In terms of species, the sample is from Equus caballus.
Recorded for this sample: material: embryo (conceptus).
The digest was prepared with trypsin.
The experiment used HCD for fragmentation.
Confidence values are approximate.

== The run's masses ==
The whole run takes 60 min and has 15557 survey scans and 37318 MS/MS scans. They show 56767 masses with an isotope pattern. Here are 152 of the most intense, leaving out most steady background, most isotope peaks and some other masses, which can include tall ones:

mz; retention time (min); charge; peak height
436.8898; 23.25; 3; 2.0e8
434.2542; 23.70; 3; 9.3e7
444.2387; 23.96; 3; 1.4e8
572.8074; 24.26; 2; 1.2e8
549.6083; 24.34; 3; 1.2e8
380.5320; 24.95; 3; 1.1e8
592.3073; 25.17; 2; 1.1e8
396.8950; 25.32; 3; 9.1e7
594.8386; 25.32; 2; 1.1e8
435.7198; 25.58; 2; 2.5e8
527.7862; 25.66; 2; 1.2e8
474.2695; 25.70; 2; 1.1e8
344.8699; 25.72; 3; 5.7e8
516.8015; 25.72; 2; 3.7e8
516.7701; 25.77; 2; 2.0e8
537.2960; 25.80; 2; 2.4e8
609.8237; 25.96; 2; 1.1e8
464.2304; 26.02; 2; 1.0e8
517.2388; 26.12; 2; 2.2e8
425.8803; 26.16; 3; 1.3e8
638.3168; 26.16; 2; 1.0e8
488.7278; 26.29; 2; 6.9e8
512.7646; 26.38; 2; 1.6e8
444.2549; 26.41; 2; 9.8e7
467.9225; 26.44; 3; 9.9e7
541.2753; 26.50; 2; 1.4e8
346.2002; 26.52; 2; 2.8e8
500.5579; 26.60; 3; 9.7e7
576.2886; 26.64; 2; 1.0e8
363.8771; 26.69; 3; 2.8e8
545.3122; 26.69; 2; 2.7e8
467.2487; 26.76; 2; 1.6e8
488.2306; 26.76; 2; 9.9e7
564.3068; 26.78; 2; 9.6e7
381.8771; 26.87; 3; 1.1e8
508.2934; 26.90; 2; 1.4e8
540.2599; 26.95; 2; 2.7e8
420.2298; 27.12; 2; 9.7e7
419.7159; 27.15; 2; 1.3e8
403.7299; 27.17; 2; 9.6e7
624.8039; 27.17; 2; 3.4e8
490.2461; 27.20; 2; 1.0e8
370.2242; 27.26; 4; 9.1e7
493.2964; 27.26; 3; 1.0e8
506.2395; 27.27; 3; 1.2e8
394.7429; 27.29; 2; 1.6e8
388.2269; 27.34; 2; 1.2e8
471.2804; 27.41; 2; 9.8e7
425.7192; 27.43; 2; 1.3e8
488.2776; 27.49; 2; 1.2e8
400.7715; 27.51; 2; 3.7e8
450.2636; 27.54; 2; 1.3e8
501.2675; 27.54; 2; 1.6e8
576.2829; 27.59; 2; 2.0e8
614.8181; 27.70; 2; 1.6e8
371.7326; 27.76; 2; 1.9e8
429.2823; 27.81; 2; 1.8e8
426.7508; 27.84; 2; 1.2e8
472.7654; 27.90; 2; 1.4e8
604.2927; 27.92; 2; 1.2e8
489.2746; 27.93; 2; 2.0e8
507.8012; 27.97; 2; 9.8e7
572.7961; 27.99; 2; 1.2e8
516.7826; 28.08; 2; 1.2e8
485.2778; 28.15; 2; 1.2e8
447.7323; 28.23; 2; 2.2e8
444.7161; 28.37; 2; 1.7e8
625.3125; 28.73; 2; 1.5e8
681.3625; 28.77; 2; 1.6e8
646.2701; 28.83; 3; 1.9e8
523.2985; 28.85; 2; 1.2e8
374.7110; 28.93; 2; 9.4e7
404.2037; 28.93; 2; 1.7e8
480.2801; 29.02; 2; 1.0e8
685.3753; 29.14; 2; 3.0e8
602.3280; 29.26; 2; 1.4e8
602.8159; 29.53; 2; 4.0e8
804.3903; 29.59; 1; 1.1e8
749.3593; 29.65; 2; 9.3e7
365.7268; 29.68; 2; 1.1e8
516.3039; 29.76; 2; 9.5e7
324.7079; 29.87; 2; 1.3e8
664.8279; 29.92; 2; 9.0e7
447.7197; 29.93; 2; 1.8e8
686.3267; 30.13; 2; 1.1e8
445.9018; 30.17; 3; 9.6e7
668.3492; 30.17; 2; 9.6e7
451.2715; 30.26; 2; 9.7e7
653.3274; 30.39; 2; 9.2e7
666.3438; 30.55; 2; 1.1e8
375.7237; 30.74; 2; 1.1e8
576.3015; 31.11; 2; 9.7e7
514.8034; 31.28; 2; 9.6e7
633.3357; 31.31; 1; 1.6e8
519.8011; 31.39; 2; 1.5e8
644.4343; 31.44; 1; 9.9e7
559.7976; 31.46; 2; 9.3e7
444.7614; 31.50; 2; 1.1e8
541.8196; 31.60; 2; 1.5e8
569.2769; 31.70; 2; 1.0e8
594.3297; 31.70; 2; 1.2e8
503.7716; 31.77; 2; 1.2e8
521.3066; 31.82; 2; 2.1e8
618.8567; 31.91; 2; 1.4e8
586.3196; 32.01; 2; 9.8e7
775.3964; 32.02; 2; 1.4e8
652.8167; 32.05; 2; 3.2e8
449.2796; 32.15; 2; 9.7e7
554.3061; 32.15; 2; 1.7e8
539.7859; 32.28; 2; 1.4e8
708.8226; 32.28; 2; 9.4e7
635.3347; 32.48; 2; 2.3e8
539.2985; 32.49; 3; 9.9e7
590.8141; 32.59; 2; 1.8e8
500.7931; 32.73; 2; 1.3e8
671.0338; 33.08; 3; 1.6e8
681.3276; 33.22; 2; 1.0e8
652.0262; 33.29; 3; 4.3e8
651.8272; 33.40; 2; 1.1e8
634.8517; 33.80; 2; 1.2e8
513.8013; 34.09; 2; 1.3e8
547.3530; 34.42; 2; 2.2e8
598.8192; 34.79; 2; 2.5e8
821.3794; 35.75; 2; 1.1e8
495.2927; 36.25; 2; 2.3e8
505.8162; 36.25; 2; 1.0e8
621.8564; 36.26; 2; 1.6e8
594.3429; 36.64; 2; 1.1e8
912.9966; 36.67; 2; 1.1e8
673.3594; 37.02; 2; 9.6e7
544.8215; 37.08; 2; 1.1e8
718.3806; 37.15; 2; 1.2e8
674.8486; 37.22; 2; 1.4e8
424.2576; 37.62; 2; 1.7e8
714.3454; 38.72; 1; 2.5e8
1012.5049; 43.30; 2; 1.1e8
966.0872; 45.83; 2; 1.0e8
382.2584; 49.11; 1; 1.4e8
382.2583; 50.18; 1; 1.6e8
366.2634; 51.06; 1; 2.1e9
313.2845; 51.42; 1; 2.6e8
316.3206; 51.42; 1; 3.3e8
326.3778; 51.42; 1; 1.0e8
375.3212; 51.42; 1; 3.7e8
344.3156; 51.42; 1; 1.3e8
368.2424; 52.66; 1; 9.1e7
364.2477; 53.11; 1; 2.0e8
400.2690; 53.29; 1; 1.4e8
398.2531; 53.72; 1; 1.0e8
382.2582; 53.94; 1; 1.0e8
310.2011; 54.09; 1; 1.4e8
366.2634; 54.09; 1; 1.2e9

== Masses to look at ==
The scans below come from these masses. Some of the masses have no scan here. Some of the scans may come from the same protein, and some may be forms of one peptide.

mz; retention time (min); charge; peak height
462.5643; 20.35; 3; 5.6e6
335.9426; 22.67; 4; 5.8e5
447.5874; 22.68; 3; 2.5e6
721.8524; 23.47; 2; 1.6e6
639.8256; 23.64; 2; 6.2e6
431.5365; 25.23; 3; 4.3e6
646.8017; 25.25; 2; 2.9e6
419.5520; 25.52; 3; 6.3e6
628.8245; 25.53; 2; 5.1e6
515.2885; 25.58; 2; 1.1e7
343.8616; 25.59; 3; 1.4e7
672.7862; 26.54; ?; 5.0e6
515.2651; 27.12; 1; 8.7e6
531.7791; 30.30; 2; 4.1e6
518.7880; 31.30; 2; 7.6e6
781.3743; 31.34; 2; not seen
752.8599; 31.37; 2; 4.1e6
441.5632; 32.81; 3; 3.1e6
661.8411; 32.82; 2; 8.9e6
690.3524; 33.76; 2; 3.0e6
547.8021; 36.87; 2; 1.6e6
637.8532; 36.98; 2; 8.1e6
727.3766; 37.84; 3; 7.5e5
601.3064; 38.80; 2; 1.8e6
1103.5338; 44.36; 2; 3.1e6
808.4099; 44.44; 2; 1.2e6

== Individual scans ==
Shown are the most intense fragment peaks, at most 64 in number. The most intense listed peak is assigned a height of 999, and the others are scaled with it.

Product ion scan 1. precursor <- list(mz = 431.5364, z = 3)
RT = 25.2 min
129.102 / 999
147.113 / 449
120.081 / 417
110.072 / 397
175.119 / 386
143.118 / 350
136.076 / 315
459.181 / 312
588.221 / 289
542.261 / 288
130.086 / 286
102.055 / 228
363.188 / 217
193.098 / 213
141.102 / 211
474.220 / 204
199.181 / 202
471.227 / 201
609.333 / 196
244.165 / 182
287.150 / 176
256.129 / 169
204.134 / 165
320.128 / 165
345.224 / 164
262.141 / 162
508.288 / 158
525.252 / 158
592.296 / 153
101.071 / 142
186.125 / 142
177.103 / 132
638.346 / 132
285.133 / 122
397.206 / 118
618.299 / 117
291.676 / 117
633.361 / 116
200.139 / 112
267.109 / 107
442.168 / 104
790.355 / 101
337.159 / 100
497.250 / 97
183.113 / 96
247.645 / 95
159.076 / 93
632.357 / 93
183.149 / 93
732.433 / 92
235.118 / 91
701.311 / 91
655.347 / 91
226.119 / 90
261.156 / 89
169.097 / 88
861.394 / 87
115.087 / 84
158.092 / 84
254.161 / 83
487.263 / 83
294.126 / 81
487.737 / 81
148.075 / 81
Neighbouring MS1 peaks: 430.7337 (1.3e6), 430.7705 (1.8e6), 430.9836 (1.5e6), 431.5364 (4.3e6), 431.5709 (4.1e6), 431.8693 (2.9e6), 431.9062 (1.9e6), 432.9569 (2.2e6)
Assigned peaks: y1 +K (147.113), y2 +D (262.141), y3 +T (363.188), y5 +TQ (592.296), b3 +[Carbamyl]-MFH (459.181), b4 +E (588.221), b5 +L (701.311), y1-H2O (129.102), y1-NH3 (130.086), y4-NH3 (474.220), a2 (294.126), immonium Q (101.071), immonium E (102.055), immonium H (110.072), immonium F (120.081)
Candidate: [Carbamyl]-MFHELTQTDK (fairly high)
Source protein: C-1-tetrahydrofolate synthase, cytoplasmic (MTHFD1, A0A9L0SVF2)

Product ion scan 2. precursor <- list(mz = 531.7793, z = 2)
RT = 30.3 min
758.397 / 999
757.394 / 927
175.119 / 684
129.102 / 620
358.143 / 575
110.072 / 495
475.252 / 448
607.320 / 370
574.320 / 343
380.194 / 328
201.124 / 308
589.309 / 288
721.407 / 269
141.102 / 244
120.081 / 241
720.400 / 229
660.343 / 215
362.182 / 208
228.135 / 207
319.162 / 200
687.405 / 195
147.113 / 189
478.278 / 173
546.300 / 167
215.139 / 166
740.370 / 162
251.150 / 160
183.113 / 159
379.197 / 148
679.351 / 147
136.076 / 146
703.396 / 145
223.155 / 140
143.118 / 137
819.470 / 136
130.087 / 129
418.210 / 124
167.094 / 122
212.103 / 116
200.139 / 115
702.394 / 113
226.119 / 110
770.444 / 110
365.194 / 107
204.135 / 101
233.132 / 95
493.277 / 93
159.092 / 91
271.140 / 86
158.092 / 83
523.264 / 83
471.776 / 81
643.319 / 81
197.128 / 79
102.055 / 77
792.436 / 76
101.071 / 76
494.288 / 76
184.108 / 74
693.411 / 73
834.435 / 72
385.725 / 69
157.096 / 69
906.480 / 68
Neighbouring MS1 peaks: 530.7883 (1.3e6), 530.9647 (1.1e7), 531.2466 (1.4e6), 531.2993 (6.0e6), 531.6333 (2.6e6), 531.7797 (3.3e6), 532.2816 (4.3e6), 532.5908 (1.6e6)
Assigned peaks: y1 +K (147.113), y3 +GD (319.162), y5 +GV (475.252), y6 +V (574.320), y7 +I (687.405), y8 +M[Oxidation] (834.435), y1-H2O (129.102), y1-NH3 (130.087), y8-CH4SO (770.444), b3-H2O (358.143), a1 (102.055), a2 (201.124), prec-NH3 2+ (523.264)
Candidate: EVM[Oxidation]IVGVGDK (high)
Source protein: ATP synthase subunit gamma (ATP5F1C, A0A3Q2HP00)
Another precursor seems to contribute: ELHINLIPNKQDR, 3+, precursor 530.63. Ions: y1 (175.119), b3 (380.194), b4 (493.277), y4 (546.300), b5 (607.320), y5 (660.343), b6 (720.400), y6 (757.394)

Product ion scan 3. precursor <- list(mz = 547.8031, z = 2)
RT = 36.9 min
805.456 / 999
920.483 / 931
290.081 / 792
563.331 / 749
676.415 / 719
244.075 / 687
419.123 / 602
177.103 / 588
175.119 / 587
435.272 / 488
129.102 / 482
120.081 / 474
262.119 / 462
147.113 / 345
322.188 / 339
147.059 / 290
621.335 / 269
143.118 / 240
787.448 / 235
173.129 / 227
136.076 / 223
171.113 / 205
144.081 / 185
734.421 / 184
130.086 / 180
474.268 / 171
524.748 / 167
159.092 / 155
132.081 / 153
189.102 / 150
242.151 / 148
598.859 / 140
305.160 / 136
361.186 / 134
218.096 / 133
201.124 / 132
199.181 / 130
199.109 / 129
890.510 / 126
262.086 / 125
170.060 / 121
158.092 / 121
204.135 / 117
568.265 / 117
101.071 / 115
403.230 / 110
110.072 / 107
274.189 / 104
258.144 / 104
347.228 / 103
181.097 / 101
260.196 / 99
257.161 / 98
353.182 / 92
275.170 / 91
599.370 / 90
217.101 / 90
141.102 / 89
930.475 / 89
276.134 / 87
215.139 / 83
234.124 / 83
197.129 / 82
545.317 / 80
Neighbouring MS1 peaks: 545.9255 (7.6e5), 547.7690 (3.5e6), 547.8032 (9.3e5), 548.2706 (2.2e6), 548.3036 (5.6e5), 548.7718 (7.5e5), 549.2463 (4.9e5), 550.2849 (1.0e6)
Assigned peaks: y1 +K (147.113), y2 +Q (275.170), y4 +GA (403.230), y7 +IFA (734.421), y9 +GV (890.510), b2 +[Carbamidomethyl]-FG (262.119), b3 +V (361.186), b4 +I (474.268), b5 +F (621.335), y1-H2O (129.102), y1-NH3 (130.086), y2-H2O (257.161), y2-NH3 (258.144), b9-H2O (930.475), a1 (177.103), a2 (234.124), FAG internal (276.134), immonium Q (101.071), immonium F (120.081)
Candidate: [Carbamidomethyl]-FGVIFAGAQK (fairly high)
Source protein: Phosphoserine aminotransferase (PSAT1, F6Q3R5)

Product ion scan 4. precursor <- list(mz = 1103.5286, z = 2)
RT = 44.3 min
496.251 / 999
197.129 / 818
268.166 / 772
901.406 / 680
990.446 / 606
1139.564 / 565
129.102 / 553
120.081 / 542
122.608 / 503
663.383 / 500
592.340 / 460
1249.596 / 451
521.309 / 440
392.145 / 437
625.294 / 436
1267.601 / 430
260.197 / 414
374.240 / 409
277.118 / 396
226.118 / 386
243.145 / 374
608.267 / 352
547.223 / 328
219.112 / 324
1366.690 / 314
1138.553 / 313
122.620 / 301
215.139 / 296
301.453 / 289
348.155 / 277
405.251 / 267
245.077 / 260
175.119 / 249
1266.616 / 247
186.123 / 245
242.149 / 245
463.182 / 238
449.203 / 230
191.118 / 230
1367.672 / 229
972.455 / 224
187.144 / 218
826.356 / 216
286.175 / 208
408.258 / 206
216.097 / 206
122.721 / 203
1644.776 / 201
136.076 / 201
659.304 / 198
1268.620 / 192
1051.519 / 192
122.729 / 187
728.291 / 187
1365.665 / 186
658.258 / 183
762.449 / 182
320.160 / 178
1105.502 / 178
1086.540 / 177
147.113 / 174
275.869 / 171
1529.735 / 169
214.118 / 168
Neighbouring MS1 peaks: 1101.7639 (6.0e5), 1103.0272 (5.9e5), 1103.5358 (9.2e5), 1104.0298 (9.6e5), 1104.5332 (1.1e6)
Assigned peaks: y2 +KI (260.197), y3 +N (374.240), y4 +F (521.309), y5 +A (592.340), y6 +A (663.383), y7 +V (762.449), y11 (1267.601), y13 +YV (1529.735), y14 +D (1644.776), b2 +IT (215.139), b3 +A (286.175), y11-H2O (1249.596), y11-H2O 2+ (625.294), b2-H2O (197.129), b3-H2O (268.166), b6-H2O (659.304), a2 (187.144), VAA internal (242.149), TAF internal (320.160), AFE internal (348.155), FED internal (392.145), TAFE internal (449.203), AFED internal (463.182), immonium F (120.081), immonium Y (136.076)
Candidate: ITAFEDYVQS[Formyl]M[Oxidation]DVAAFNKI (fairly high)
Source protein: Eukaryotic translation elongation factor 1 beta 2 (EEF1B2, F6X756)

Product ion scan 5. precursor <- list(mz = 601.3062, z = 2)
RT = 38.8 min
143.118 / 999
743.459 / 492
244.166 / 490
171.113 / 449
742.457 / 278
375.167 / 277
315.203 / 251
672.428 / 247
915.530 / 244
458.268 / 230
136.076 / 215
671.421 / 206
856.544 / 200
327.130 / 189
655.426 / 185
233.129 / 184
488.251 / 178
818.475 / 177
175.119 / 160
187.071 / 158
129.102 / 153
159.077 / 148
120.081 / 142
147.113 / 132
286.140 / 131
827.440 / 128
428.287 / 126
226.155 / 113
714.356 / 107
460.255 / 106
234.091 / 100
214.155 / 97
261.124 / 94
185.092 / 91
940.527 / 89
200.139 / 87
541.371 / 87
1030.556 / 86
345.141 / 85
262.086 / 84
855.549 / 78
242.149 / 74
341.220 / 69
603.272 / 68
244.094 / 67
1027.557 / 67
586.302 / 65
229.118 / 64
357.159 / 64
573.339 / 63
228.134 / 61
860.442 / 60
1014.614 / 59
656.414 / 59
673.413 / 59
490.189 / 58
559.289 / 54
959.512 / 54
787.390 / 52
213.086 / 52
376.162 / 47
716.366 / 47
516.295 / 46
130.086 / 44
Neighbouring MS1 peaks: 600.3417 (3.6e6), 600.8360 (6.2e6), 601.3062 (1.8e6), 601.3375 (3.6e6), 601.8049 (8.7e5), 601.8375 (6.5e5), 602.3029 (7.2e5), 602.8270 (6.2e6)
Assigned peaks: y1 +R (175.119), y4 +TYF (586.302), y5 +Q (714.356), y6 +L (827.440), y7 +I (940.527), y8 +S (1027.557), b2 +[Carbamyl]-MS (262.086), b3 +I (375.167), b4 +L (488.251), b3-H2O (357.159), a2 (234.091), a4 (460.255), immonium F (120.081), immonium Y (136.076)
Candidate: [Carbamyl]-MSILQTYFR (fairly high)
Source protein: V-type proton ATPase subunit G (ATP6V1G1, A0A3Q2IGG6)

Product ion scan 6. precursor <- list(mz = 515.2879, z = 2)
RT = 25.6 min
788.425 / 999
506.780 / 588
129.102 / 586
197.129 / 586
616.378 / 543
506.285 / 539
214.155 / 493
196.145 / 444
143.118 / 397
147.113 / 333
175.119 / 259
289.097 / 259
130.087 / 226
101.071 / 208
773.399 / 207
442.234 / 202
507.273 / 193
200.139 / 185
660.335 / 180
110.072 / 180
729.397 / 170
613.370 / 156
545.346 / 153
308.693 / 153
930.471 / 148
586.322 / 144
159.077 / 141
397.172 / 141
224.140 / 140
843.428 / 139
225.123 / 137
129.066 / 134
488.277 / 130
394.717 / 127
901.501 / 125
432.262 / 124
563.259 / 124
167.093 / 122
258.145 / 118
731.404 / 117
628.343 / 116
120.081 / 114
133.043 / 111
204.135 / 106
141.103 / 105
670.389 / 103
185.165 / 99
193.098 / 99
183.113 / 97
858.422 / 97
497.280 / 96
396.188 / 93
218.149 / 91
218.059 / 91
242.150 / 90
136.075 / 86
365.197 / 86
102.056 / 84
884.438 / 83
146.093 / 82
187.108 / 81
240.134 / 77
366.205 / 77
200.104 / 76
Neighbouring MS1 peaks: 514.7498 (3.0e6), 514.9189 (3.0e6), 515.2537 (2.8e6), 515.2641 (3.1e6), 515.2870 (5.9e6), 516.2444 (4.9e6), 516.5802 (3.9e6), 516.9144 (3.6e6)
Assigned peaks: y1 +K (147.113), y4 +LRE (545.346), y5 +A (616.378), y5 2+ (308.693), y6 +D (731.404), y6 2+ (366.205), y7 +G (788.425), y7 2+ (394.717), b2 +QI (242.150), b8 2+ (442.234), y1-H2O (129.102), y1-NH3 (130.087), y2-H2O (258.145), b2-H2O (224.140), b2-NH3 (225.123), b4-H2O (396.188), b4-NH3 (397.172), a1 (101.071), a2 (214.155), prec-H2O 2+ (506.285), prec-NH3 2+ (506.780), immonium E (102.056)
Candidate: QIGDALREK (high)
Source protein: Alpha-aminoadipic semialdehyde dehydrogenase (ALDH7A1, A0A9L0R3Y5)

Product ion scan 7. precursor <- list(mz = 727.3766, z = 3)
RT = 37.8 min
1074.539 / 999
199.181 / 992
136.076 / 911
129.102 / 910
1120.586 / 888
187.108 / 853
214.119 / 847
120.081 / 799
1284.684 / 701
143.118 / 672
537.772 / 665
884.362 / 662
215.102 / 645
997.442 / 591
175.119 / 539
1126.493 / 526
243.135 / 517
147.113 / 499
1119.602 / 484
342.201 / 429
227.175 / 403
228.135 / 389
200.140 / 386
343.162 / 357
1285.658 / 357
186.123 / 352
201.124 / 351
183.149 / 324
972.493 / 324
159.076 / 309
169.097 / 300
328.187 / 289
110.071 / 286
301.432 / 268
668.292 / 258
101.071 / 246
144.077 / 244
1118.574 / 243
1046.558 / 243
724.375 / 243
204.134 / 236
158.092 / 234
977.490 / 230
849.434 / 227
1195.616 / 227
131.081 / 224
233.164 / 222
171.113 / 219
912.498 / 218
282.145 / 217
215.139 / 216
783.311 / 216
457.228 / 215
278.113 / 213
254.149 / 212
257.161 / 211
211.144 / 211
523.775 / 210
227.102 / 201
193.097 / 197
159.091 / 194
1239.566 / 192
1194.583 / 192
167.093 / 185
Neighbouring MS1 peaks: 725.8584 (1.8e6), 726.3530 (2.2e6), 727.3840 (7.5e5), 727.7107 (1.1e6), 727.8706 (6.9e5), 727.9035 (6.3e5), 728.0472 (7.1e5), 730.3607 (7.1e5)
Assigned peaks: y1 +R (175.119), y8 (977.490), y9 +P (1074.539), y9 2+ (537.772), y11 +PI (1284.684), y12 2+ +Y (724.375), b2 +II (227.175), b3 +D (342.201), y1-NH3 (158.092), a2 (199.181), DIN internal (343.162), immonium Y (136.076)
Candidate: IIDINYYPIPEAC[Carbamidomethyl]LSNKR picked at isotope +1 (low); IIDIN[Deamidated]YYPIPEAC[Carbamidomethyl]LSNKR (very low)
Deamidation and a 13C precursor both add about 1 Da.
Source protein: Ribonucleoside-diphosphate reductase (RRM1, F6YYG9)

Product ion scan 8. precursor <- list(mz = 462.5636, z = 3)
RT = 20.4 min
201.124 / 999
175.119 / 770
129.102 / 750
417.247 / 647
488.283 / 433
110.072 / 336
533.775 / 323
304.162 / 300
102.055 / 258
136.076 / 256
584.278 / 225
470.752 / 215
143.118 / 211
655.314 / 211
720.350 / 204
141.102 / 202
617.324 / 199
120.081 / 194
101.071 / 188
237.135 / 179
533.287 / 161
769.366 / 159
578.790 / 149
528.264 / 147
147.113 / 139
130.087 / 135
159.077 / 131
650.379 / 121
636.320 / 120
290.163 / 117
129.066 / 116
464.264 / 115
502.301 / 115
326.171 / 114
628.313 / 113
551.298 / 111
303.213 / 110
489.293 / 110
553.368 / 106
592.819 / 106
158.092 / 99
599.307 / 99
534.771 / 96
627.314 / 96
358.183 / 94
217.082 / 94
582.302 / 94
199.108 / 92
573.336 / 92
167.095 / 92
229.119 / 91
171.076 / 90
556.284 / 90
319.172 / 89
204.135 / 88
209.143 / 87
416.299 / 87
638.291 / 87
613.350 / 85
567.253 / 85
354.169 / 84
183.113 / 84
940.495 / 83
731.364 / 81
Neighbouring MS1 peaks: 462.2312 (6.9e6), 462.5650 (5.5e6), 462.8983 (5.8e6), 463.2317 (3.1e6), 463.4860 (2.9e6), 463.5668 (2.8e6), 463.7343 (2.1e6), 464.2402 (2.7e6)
Assigned peaks: y1 +R (175.119), y2 +E (304.162), y3 +L (417.247), y4 +A (488.283), y5 +E (617.324), y6 +N (731.364), y11 2+ (636.320), b3 +NSR (358.183), b5 +PE (584.278), b6 +A (655.314), b7 +N (769.366), y1-NH3 (158.092), y5-H2O (599.307), y11-H2O 2+ (627.314), b5-NH3 (567.253), b6-NH3 (638.291), a5 (556.284), immonium E (102.055)
Candidate: NSRPEANEALER (high)
Source protein: Chloride intracellular channel protein (CLIC4, A0A3Q2H514)

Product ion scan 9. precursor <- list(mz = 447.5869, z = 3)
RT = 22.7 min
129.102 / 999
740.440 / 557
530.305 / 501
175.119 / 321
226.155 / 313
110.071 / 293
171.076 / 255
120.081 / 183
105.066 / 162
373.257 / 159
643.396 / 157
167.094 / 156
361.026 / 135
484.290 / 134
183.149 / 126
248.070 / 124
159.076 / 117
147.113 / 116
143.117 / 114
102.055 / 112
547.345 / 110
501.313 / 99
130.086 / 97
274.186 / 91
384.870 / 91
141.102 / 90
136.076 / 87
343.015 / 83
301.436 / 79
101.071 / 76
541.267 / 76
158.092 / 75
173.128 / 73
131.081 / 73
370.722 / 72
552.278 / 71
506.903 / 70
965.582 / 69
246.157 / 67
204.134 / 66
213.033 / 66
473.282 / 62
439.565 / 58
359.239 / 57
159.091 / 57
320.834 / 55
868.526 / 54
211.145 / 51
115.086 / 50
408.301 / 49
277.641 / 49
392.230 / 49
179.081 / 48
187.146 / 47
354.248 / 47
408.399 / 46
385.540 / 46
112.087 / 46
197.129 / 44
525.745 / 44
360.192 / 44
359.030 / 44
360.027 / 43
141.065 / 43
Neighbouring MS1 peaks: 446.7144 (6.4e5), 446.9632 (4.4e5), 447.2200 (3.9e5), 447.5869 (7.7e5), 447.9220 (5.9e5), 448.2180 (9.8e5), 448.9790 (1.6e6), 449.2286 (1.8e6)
Assigned peaks: y1 +R (175.119), y2 +A (246.157), y3 +L (359.239), y4 +N (473.282), y5 +G (530.305), y6 +I (643.396), y7 +P (740.440), y7 2+ (370.722), y8 +K (868.526), y9 +P (965.582), y10 2+ +K (547.345), b2 +SC[Carbamidomethyl] (248.070), y1-NH3 (158.092), KPK internal (354.248), immonium R-NH3 (112.087)
Candidate: SC[Carbamidomethyl]KPKPIGNLAR (high)
Source protein: C-1-tetrahydrofolate synthase, cytoplasmic (MTHFD1, A0A9L0SVF2)

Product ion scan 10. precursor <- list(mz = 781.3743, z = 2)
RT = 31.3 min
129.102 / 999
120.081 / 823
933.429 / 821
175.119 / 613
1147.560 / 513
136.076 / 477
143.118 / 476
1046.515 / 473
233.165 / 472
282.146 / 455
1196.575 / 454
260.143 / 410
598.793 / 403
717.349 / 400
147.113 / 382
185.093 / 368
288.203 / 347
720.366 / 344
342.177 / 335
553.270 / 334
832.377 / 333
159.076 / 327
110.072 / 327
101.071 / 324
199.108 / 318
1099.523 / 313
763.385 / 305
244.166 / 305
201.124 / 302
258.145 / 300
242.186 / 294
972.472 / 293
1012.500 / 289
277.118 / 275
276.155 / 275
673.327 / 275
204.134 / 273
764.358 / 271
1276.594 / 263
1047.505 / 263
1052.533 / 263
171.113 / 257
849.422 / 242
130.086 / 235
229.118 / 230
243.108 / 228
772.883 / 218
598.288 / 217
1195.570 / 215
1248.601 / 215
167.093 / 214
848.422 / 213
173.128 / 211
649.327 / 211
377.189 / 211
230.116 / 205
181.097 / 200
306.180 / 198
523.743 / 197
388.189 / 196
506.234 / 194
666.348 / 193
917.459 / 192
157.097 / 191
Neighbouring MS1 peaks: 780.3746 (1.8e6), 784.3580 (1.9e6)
Assigned peaks: y1 +R (175.119), y5 (717.349), y6 +D (832.377), y7 +T (933.429), y8 +L (1046.515), y9 +T (1147.560), y10 +T (1248.601), y11 2+ +P (673.327)
Candidate: TDPTTLTDE[Carbamidomethyl]EINR (very low); TDPTTLTDEE[Carbamidomethyl]INR (very low)
The fragments leave the site open.
Source protein: C-1-tetrahydrofolate synthase, cytoplasmic (MTHFD1, A0A9L0SVF2), if the peptide is right

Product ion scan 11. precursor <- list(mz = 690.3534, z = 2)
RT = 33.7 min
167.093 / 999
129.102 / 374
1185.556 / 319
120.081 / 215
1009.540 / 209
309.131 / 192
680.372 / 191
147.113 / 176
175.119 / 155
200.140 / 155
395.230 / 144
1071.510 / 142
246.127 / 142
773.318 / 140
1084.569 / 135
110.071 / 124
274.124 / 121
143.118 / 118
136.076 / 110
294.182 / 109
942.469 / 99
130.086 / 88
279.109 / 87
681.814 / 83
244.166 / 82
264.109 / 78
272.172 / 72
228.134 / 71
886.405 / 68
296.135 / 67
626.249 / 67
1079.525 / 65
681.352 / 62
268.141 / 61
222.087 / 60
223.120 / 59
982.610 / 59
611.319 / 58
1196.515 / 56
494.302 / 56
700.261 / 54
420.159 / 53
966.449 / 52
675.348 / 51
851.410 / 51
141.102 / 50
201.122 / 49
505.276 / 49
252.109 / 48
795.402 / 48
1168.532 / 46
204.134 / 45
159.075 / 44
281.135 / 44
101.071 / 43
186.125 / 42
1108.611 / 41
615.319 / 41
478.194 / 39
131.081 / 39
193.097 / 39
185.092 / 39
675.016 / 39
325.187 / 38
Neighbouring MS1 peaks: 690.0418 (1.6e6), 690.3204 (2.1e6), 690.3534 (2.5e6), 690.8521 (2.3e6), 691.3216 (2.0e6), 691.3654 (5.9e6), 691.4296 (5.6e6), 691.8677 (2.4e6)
Assigned peaks: y1 +K (147.113), y2 +F (294.182), y3 +T (395.230), y4 +V (494.302), y9 (1084.569), y10 2+ +H (611.319), b1 +[Carbamidomethyl]-T (159.075), b2 +H (296.135), b5 +SDQ (626.249), b6 +F (773.318), b7 +L (886.405), y1-H2O (129.102), y1-NH3 (130.086), a1 (131.081), a2 (268.141), prec-H2O 2+ (681.352), SDQF internal (478.194), immonium Q (101.071), immonium H (110.071), immonium F (120.081)
Candidate: [Carbamidomethyl]-THSDQFLVTFK (medium)
Source protein: ATP synthase subunit gamma (ATP5F1C, A0A3Q2HP00), if the peptide is right

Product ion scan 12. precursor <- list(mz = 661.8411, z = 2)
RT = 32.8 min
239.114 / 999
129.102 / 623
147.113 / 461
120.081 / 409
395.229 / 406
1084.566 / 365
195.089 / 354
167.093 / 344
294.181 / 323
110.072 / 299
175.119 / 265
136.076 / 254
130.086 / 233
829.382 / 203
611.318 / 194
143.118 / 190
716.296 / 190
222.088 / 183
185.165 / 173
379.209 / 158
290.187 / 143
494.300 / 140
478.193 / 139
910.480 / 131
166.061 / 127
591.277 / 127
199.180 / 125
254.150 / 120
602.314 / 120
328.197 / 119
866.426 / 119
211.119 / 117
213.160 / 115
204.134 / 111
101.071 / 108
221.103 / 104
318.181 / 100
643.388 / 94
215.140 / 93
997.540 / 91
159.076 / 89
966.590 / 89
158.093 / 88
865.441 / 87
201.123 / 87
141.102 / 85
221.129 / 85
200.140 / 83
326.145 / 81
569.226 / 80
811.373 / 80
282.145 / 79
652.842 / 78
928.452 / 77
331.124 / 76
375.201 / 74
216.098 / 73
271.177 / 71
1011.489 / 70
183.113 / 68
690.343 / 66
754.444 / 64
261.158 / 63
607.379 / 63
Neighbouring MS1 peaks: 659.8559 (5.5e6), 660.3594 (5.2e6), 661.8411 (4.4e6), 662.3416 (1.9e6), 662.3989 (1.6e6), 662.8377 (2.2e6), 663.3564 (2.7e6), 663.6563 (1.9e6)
Assigned peaks: y1 +K (147.113), y2 +F (294.181), y3 +T (395.229), y4 +V (494.300), y5 +L (607.379), y6 +F (754.444), y8 +DQ (997.540), y9 +S (1084.566), y10 2+ +H (611.318), b2 +TH (239.114), b3 +S (326.145), b5 +DQ (569.226), b6 +F (716.296), b7 +L (829.382), b8 +V (928.452), y1-H2O (129.102), y1-NH3 (130.086), y10-H2O 2+ (602.314), b2-H2O (221.103), b7-H2O (811.373), b9-H2O (1011.489), a2 (211.119), prec-H2O 2+ (652.842), VT-H2O internal (183.113), LV-CO internal (185.165), VT internal (201.123), LV internal (213.160), FL internal (261.158), SDQ internal (331.124), SDQF internal (478.193), immonium Q (101.071), immonium H (110.072), immonium F (120.081)
Candidate: THSDQFLVTFK (high)
Source protein: ATP synthase subunit gamma (ATP5F1C, A0A3Q2HP00)

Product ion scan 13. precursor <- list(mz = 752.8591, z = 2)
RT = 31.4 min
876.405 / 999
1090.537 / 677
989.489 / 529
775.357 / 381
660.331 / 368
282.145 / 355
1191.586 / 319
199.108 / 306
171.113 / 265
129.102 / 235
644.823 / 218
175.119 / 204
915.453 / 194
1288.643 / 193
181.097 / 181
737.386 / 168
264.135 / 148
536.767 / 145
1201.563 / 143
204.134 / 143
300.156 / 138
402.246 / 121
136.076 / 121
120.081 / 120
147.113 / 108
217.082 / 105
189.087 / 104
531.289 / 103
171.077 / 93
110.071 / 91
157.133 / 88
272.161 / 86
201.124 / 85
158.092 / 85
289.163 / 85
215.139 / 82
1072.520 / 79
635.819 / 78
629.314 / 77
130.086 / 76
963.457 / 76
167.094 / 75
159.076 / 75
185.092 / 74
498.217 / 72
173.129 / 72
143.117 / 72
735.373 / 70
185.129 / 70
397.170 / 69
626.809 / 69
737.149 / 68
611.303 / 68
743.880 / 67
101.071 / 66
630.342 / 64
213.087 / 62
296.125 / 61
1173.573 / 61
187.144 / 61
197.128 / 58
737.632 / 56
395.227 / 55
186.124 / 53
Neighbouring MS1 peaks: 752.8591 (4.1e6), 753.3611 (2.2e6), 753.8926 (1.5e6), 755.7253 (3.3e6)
Assigned peaks: y1 +R (175.119), y2 +N (289.163), y3 +I (402.246), y4 +E (531.289), y5 +E (660.331), y6 +D (775.357), y7 +T (876.405), y8 +L (989.489), y9 +T (1090.537), y10 +T (1191.586), y11 +P (1288.643), y11 2+ (644.823), b2 +TD (217.082), b6 (629.314), y1-NH3 (158.092), y9-H2O (1072.520), y9-H2O 2+ (536.767), y10-H2O (1173.573), y11-H2O 2+ (635.819), b3-H2O (296.125), b4-H2O (397.170), b5-H2O (498.217), b6-H2O (611.303), a2 (189.087), PT-CO internal (171.113), PT-H2O internal (181.097), DP-CO internal (185.092), TL-CO internal (187.144), TL-H2O internal (197.128), PT internal (199.108), DP internal (213.087), TL internal (215.139), PTT-H2O internal (282.145), PTT internal (300.156)
Candidate: TDPTTLTDEEINR (high)
Source protein: C-1-tetrahydrofolate synthase, cytoplasmic (MTHFD1, A0A9L0SVF2)

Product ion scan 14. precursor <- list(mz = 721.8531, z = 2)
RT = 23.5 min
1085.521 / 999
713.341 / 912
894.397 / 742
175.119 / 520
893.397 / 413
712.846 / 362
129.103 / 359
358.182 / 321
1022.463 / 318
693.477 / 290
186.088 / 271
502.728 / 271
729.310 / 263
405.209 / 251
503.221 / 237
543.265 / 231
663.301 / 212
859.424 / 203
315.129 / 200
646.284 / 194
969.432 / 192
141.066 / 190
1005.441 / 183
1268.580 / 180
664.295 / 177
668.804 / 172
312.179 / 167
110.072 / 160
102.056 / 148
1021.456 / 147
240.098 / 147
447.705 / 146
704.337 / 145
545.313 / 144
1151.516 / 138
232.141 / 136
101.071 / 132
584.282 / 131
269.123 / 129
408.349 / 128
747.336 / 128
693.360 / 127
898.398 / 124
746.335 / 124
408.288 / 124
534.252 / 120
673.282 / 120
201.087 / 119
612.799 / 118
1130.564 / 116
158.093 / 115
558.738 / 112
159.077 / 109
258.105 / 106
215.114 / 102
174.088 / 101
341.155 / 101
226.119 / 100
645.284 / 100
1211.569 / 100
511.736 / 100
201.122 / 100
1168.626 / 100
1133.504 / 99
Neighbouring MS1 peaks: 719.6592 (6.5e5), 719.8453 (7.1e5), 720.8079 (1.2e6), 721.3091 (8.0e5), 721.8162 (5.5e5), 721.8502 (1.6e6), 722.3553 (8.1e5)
Assigned peaks: y1 +R (175.119), y4 +ALE[Carbamidomethyl] (545.313), y7 +ANE (859.424), y9 +PE (1085.521), y9 2+ (543.265), b3 +NSR (358.182), b5 +PE (584.282), b8 +ANE (898.398), b9 +A (969.432), b11 +LE[Carbamidomethyl] (1268.580), y1-NH3 (158.093), y9-H2O 2+ (534.252), y10-NH3 2+ (612.799), b3-NH3 (341.155), a2 (174.088), prec-H2O 2+ (712.846), prec-NH3 2+ (713.341), EAN internal (315.129), immonium E (102.056)
Candidate: NSRPEANEALE[Carbamidomethyl]R (low)
Source protein: Chloride intracellular channel protein (CLIC4, A0A3Q2H514), if the peptide is right

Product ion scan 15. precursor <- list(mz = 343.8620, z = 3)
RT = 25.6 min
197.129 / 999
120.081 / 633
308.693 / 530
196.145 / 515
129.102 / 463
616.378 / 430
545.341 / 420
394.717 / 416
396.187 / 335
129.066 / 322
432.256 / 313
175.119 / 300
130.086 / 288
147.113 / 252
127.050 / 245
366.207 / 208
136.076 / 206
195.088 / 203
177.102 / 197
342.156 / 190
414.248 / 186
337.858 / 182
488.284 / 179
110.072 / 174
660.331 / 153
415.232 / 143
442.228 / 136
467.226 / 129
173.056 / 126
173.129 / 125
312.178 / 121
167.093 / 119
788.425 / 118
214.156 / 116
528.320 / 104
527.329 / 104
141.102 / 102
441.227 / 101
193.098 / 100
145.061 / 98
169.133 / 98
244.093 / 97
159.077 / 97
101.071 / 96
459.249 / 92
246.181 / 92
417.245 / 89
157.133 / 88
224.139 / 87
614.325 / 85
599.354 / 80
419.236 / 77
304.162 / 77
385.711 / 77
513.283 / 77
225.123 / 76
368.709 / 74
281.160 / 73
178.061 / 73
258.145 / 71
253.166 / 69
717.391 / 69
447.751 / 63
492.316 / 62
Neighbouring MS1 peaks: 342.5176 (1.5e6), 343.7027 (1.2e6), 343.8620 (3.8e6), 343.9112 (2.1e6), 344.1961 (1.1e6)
The same neutral mass as scan 6, at another charge and at about the same time. The peaks in common include scan 6's y1, y4, y5, y5 2+, y6 2+, y7 and y7 2+.
Assigned peaks: y1 +K (147.113), y3 +RE (432.256), y4 +L (545.341), y5 +A (616.378), y5 2+ (308.693), y6 2+ +D (366.207), y7 +G (788.425), y7 2+ (394.717), y1-H2O (129.102), y1-NH3 (130.086), y2-H2O (258.145), y3-H2O (414.248), y3-NH3 (415.232), y4-H2O (527.329), y4-NH3 (528.320), y5-NH3 (599.354), y7-H2O 2+ (385.711), b2-H2O (224.139), b2-NH3 (225.123), b3-H2O (281.160), b4-H2O (396.187), b5-H2O (467.226), b7-H2O 2+ (368.709), a1 (101.071), a2 (214.156), prec-H2O 3+ (337.858), GD-CO internal (145.061), GD internal (173.056), GDA internal (244.093)
Candidate: QIGDALREK (high)
Source protein: Alpha-aminoadipic semialdehyde dehydrogenase (ALDH7A1, A0A9L0R3Y5)

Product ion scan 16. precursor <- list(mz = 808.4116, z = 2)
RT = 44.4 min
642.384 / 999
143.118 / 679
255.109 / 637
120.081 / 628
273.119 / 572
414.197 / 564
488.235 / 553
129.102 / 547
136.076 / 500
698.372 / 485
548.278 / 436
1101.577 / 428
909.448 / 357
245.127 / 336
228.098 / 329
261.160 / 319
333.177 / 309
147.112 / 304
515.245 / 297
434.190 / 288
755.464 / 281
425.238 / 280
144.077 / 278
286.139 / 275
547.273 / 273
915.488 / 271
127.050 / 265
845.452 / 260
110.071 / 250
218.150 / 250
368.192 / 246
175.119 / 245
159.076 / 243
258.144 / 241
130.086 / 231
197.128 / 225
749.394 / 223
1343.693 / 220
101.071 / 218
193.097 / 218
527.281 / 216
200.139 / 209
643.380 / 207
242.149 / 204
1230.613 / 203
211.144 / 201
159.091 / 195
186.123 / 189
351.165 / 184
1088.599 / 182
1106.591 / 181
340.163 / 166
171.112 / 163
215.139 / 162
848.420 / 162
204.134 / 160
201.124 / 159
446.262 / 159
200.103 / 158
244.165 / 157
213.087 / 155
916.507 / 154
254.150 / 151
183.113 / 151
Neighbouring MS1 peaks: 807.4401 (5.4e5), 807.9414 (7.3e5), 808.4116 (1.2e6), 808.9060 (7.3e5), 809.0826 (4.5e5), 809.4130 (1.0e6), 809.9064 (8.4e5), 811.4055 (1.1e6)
Assigned peaks: y1 +K (147.112), y2 +A (218.150), y3 +D (333.177), y4 +I (446.262), y6 +PV (642.384), y7 +L (755.464), y8 +C[Carbamidomethyl] (915.488), y9 +W (1101.577), y10 +E (1230.613), y11 +L (1343.693), b2 +[Carbamidomethyl]-NT (273.119), b4 +LE (515.245), y1-H2O (129.102), y1-NH3 (130.086), y2-H2O (200.139), y2-NH3 (201.124), b2-H2O (255.109), b3-H2O (368.192), a1 (144.077), a2 (245.127), PVID internal (425.238), immonium W (159.091)
Candidate: [Carbamidomethyl]-NTLEWC[Carbamidomethyl]LPVIDAK (medium)
Source protein: Coatomer subunit delta (ARCN1, A0A5F5PT82), if the peptide is right

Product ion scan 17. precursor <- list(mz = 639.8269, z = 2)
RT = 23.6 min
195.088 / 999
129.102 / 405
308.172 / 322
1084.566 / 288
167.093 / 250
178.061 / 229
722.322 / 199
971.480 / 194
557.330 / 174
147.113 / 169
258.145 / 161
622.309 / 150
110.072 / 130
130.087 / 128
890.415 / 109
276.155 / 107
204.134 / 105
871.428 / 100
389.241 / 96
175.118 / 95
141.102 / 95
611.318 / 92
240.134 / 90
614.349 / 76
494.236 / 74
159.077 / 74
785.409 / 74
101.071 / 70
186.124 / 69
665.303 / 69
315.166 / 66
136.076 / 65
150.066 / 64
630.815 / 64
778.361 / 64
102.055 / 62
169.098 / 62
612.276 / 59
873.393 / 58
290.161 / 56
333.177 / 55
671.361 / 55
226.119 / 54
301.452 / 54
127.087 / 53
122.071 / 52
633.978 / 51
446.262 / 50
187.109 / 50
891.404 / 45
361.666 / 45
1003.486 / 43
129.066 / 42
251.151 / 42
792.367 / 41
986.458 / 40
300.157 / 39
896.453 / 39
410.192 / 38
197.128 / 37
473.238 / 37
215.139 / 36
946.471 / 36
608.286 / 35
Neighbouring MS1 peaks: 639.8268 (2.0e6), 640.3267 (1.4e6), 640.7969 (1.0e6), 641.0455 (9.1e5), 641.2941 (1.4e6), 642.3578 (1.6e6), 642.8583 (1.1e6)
Assigned peaks: y1 +K (147.113), y2 +E (276.155), y3 +L (389.241), y5 +PA (557.330), y7 +NN (785.409), y8 +E[Carbamidomethyl] (971.480), y9 +L (1084.566), y10 2+ +H (611.318), b2 +GH (195.088), b3 +L (308.172), b4 +E[Carbamidomethyl] (494.236), b5 +N (608.286), b6 +N (722.322), b6 2+ (361.666), b7 2+ +P (410.192), b8 +A (890.415), b9 +L (1003.486), y1-H2O (129.102), y1-NH3 (130.087), y2-H2O (258.145), b3-H2O (290.161), b8-NH3 (873.393), a2 (167.093), prec-H2O 2+ (630.815), PA-CO internal (141.102), PA internal (169.098), HL internal (251.151), LE[Carbamidomethyl] internal (300.157), immonium E (102.055), immonium H (110.072)
Candidate: GHLE[Carbamidomethyl]NNPALEK (fairly high)
Source protein: 60S acidic ribosomal protein P0 (A0A9R1SD87)

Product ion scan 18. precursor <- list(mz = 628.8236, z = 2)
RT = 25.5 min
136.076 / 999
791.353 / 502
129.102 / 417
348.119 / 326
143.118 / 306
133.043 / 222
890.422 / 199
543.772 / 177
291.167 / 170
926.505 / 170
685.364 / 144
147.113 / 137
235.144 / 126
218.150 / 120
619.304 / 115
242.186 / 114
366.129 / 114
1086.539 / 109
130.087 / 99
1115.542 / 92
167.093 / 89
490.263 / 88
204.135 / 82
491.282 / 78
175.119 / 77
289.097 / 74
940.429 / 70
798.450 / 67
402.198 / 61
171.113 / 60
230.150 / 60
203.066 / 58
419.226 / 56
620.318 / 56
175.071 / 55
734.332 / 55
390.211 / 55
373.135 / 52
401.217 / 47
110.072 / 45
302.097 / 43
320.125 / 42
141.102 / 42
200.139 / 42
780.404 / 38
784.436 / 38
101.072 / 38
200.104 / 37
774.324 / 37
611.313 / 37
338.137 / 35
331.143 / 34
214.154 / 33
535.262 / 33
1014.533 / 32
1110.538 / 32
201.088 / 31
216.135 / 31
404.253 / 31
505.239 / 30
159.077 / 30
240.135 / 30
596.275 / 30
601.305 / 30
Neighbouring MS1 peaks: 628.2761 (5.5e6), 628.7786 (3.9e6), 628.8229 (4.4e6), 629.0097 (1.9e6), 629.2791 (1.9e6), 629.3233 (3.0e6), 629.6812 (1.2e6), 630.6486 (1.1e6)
Assigned peaks: y1 +K (147.113), y2 +A (218.150), y4 +SV (404.253), y5 +S (491.282), y6 +H[Carbamidomethyl] (685.364), y7 +I (798.450), y9 +GA (926.505), y10 +C[Carbamidomethyl] (1086.539), y10 2+ (543.772), b2 +GL (171.113), b3 +C[Carbamidomethyl] (331.143), b9 (940.429), b11 +VA (1110.538), y1-H2O (129.102), y1-NH3 (130.087), y2-H2O (200.139), y10-NH3 2+ (535.262), a2 (143.118), C[Carbamidomethyl]GA internal (289.097), immonium H (110.072), immonium C(cam) (133.043)
Candidate: GLC[Carbamidomethyl]GAIH[Carbamidomethyl]SSVAK (fairly high)
Source protein: ATP synthase subunit gamma (ATP5F1C, A0A3Q2HP00)

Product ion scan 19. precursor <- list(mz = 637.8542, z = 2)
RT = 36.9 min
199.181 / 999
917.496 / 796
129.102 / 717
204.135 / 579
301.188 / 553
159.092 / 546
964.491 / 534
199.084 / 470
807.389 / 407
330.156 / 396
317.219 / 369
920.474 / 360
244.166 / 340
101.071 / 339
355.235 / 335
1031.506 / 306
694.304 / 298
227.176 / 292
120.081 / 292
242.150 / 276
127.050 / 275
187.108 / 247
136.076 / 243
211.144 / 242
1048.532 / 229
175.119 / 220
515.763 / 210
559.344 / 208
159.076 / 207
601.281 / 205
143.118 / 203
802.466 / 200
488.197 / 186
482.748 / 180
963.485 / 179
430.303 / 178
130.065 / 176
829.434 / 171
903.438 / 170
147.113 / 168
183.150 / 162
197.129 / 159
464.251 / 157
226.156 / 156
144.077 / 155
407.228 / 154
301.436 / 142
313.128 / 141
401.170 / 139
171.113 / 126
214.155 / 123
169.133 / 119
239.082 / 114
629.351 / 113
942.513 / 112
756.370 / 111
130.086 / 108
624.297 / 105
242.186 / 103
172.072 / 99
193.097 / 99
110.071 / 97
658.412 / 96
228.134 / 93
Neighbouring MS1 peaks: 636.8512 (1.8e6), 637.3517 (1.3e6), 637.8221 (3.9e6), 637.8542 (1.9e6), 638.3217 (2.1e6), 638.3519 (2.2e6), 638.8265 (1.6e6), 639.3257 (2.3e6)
Assigned peaks: y1 +K (147.113), y2 +P (244.166), y3 +Y (407.228), y5 +DD[Carbamidomethyl] (694.304), y6 +L (807.389), y7 +L (920.474), y8 +Q (1048.532), b2 +II (227.176), b3 +Q (355.235), y1-H2O (129.102), y1-NH3 (130.086), y2-H2O (226.156), y7-NH3 (903.438), y8-NH3 (1031.506), y8-H2O 2+ (515.763), a2 (199.181), LDD[Carbamidomethyl] internal (401.170), immonium Q (101.071), immonium Y (136.076)
Candidate: IIQLLDD[Carbamidomethyl]YPK (low); IIQLLD[Carbamidomethyl]DYPK (very low)
The fragments leave the site open.
Source protein: 60S acidic ribosomal protein P0 (A0A9R1SD87), if the peptide is right

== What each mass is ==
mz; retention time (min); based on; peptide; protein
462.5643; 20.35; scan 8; NSRPEANEALER; CLIC4
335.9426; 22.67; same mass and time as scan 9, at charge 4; SC[Carbamidomethyl]KPKPIGNLAR; MTHFD1
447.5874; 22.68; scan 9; SC[Carbamidomethyl]KPKPIGNLAR; MTHFD1
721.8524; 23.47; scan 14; NSRPEANEALE[Carbamidomethyl]R (only a guess); CLIC4, if the peptide is right
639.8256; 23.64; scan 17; GHLE[Carbamidomethyl]NNPALEK; 60S acidic ribosomal protein P0 (A0A9R1SD87)
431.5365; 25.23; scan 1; [Carbamyl]-MFHELTQTDK; MTHFD1
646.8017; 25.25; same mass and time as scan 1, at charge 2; [Carbamyl]-MFHELTQTDK; MTHFD1
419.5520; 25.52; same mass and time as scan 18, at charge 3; GLC[Carbamidomethyl]GAIH[Carbamidomethyl]SSVAK; ATP5F1C
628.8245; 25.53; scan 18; GLC[Carbamidomethyl]GAIH[Carbamidomethyl]SSVAK; ATP5F1C
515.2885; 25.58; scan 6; QIGDALREK; ALDH7A1
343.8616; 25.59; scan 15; QIGDALREK; ALDH7A1
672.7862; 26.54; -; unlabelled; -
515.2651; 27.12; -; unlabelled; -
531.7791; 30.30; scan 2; EVM[Oxidation]IVGVGDK; ATP5F1C
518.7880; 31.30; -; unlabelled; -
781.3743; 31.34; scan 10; TDPTTLTDE[Carbamidomethyl]EINR (only a guess); MTHFD1, if the peptide is right
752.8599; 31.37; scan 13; TDPTTLTDEEINR; MTHFD1
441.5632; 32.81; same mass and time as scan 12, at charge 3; THSDQFLVTFK; ATP5F1C
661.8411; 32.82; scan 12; THSDQFLVTFK; ATP5F1C
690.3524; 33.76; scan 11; [Carbamidomethyl]-THSDQFLVTFK (uncertain); ATP5F1C, if the peptide is right
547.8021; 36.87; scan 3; [Carbamidomethyl]-FGVIFAGAQK; PSAT1
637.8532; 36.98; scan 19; IIQLLDD[Carbamidomethyl]YPK (only a guess); 60S acidic ribosomal protein P0 (A0A9R1SD87), if the peptide is right
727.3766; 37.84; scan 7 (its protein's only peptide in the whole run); IIDINYYPIPEAC[Carbamidomethyl]LSNKR picked at isotope +1 (uncertain); RRM1 (rests on one peptide)
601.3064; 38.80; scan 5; [Carbamyl]-MSILQTYFR; ATP6V1G1
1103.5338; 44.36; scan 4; ITAFEDYVQS[Formyl]M[Oxidation]DVAAFNKI; EEF1B2
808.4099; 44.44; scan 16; [Carbamidomethyl]-NTLEWC[Carbamidomethyl]LPVIDAK (uncertain); ARCN1, if the peptide is right

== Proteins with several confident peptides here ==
- Scans 1, 9 and 13: 3 peptides of C-1-tetrahydrofolate synthase, cytoplasmic (MTHFD1, A0A9L0SVF2). These scans cover residues 325-336, 464-473 and 505-517 of its 941 residues. Scan 10 may belong here too.
- Scans 2, 12 and 18: 3 peptides of ATP synthase subunit gamma (ATP5F1C, A0A3Q2HP00). These scans cover residues 141-152, 167-176 and 184-194 of its 338 residues. Scan 11 may belong here too.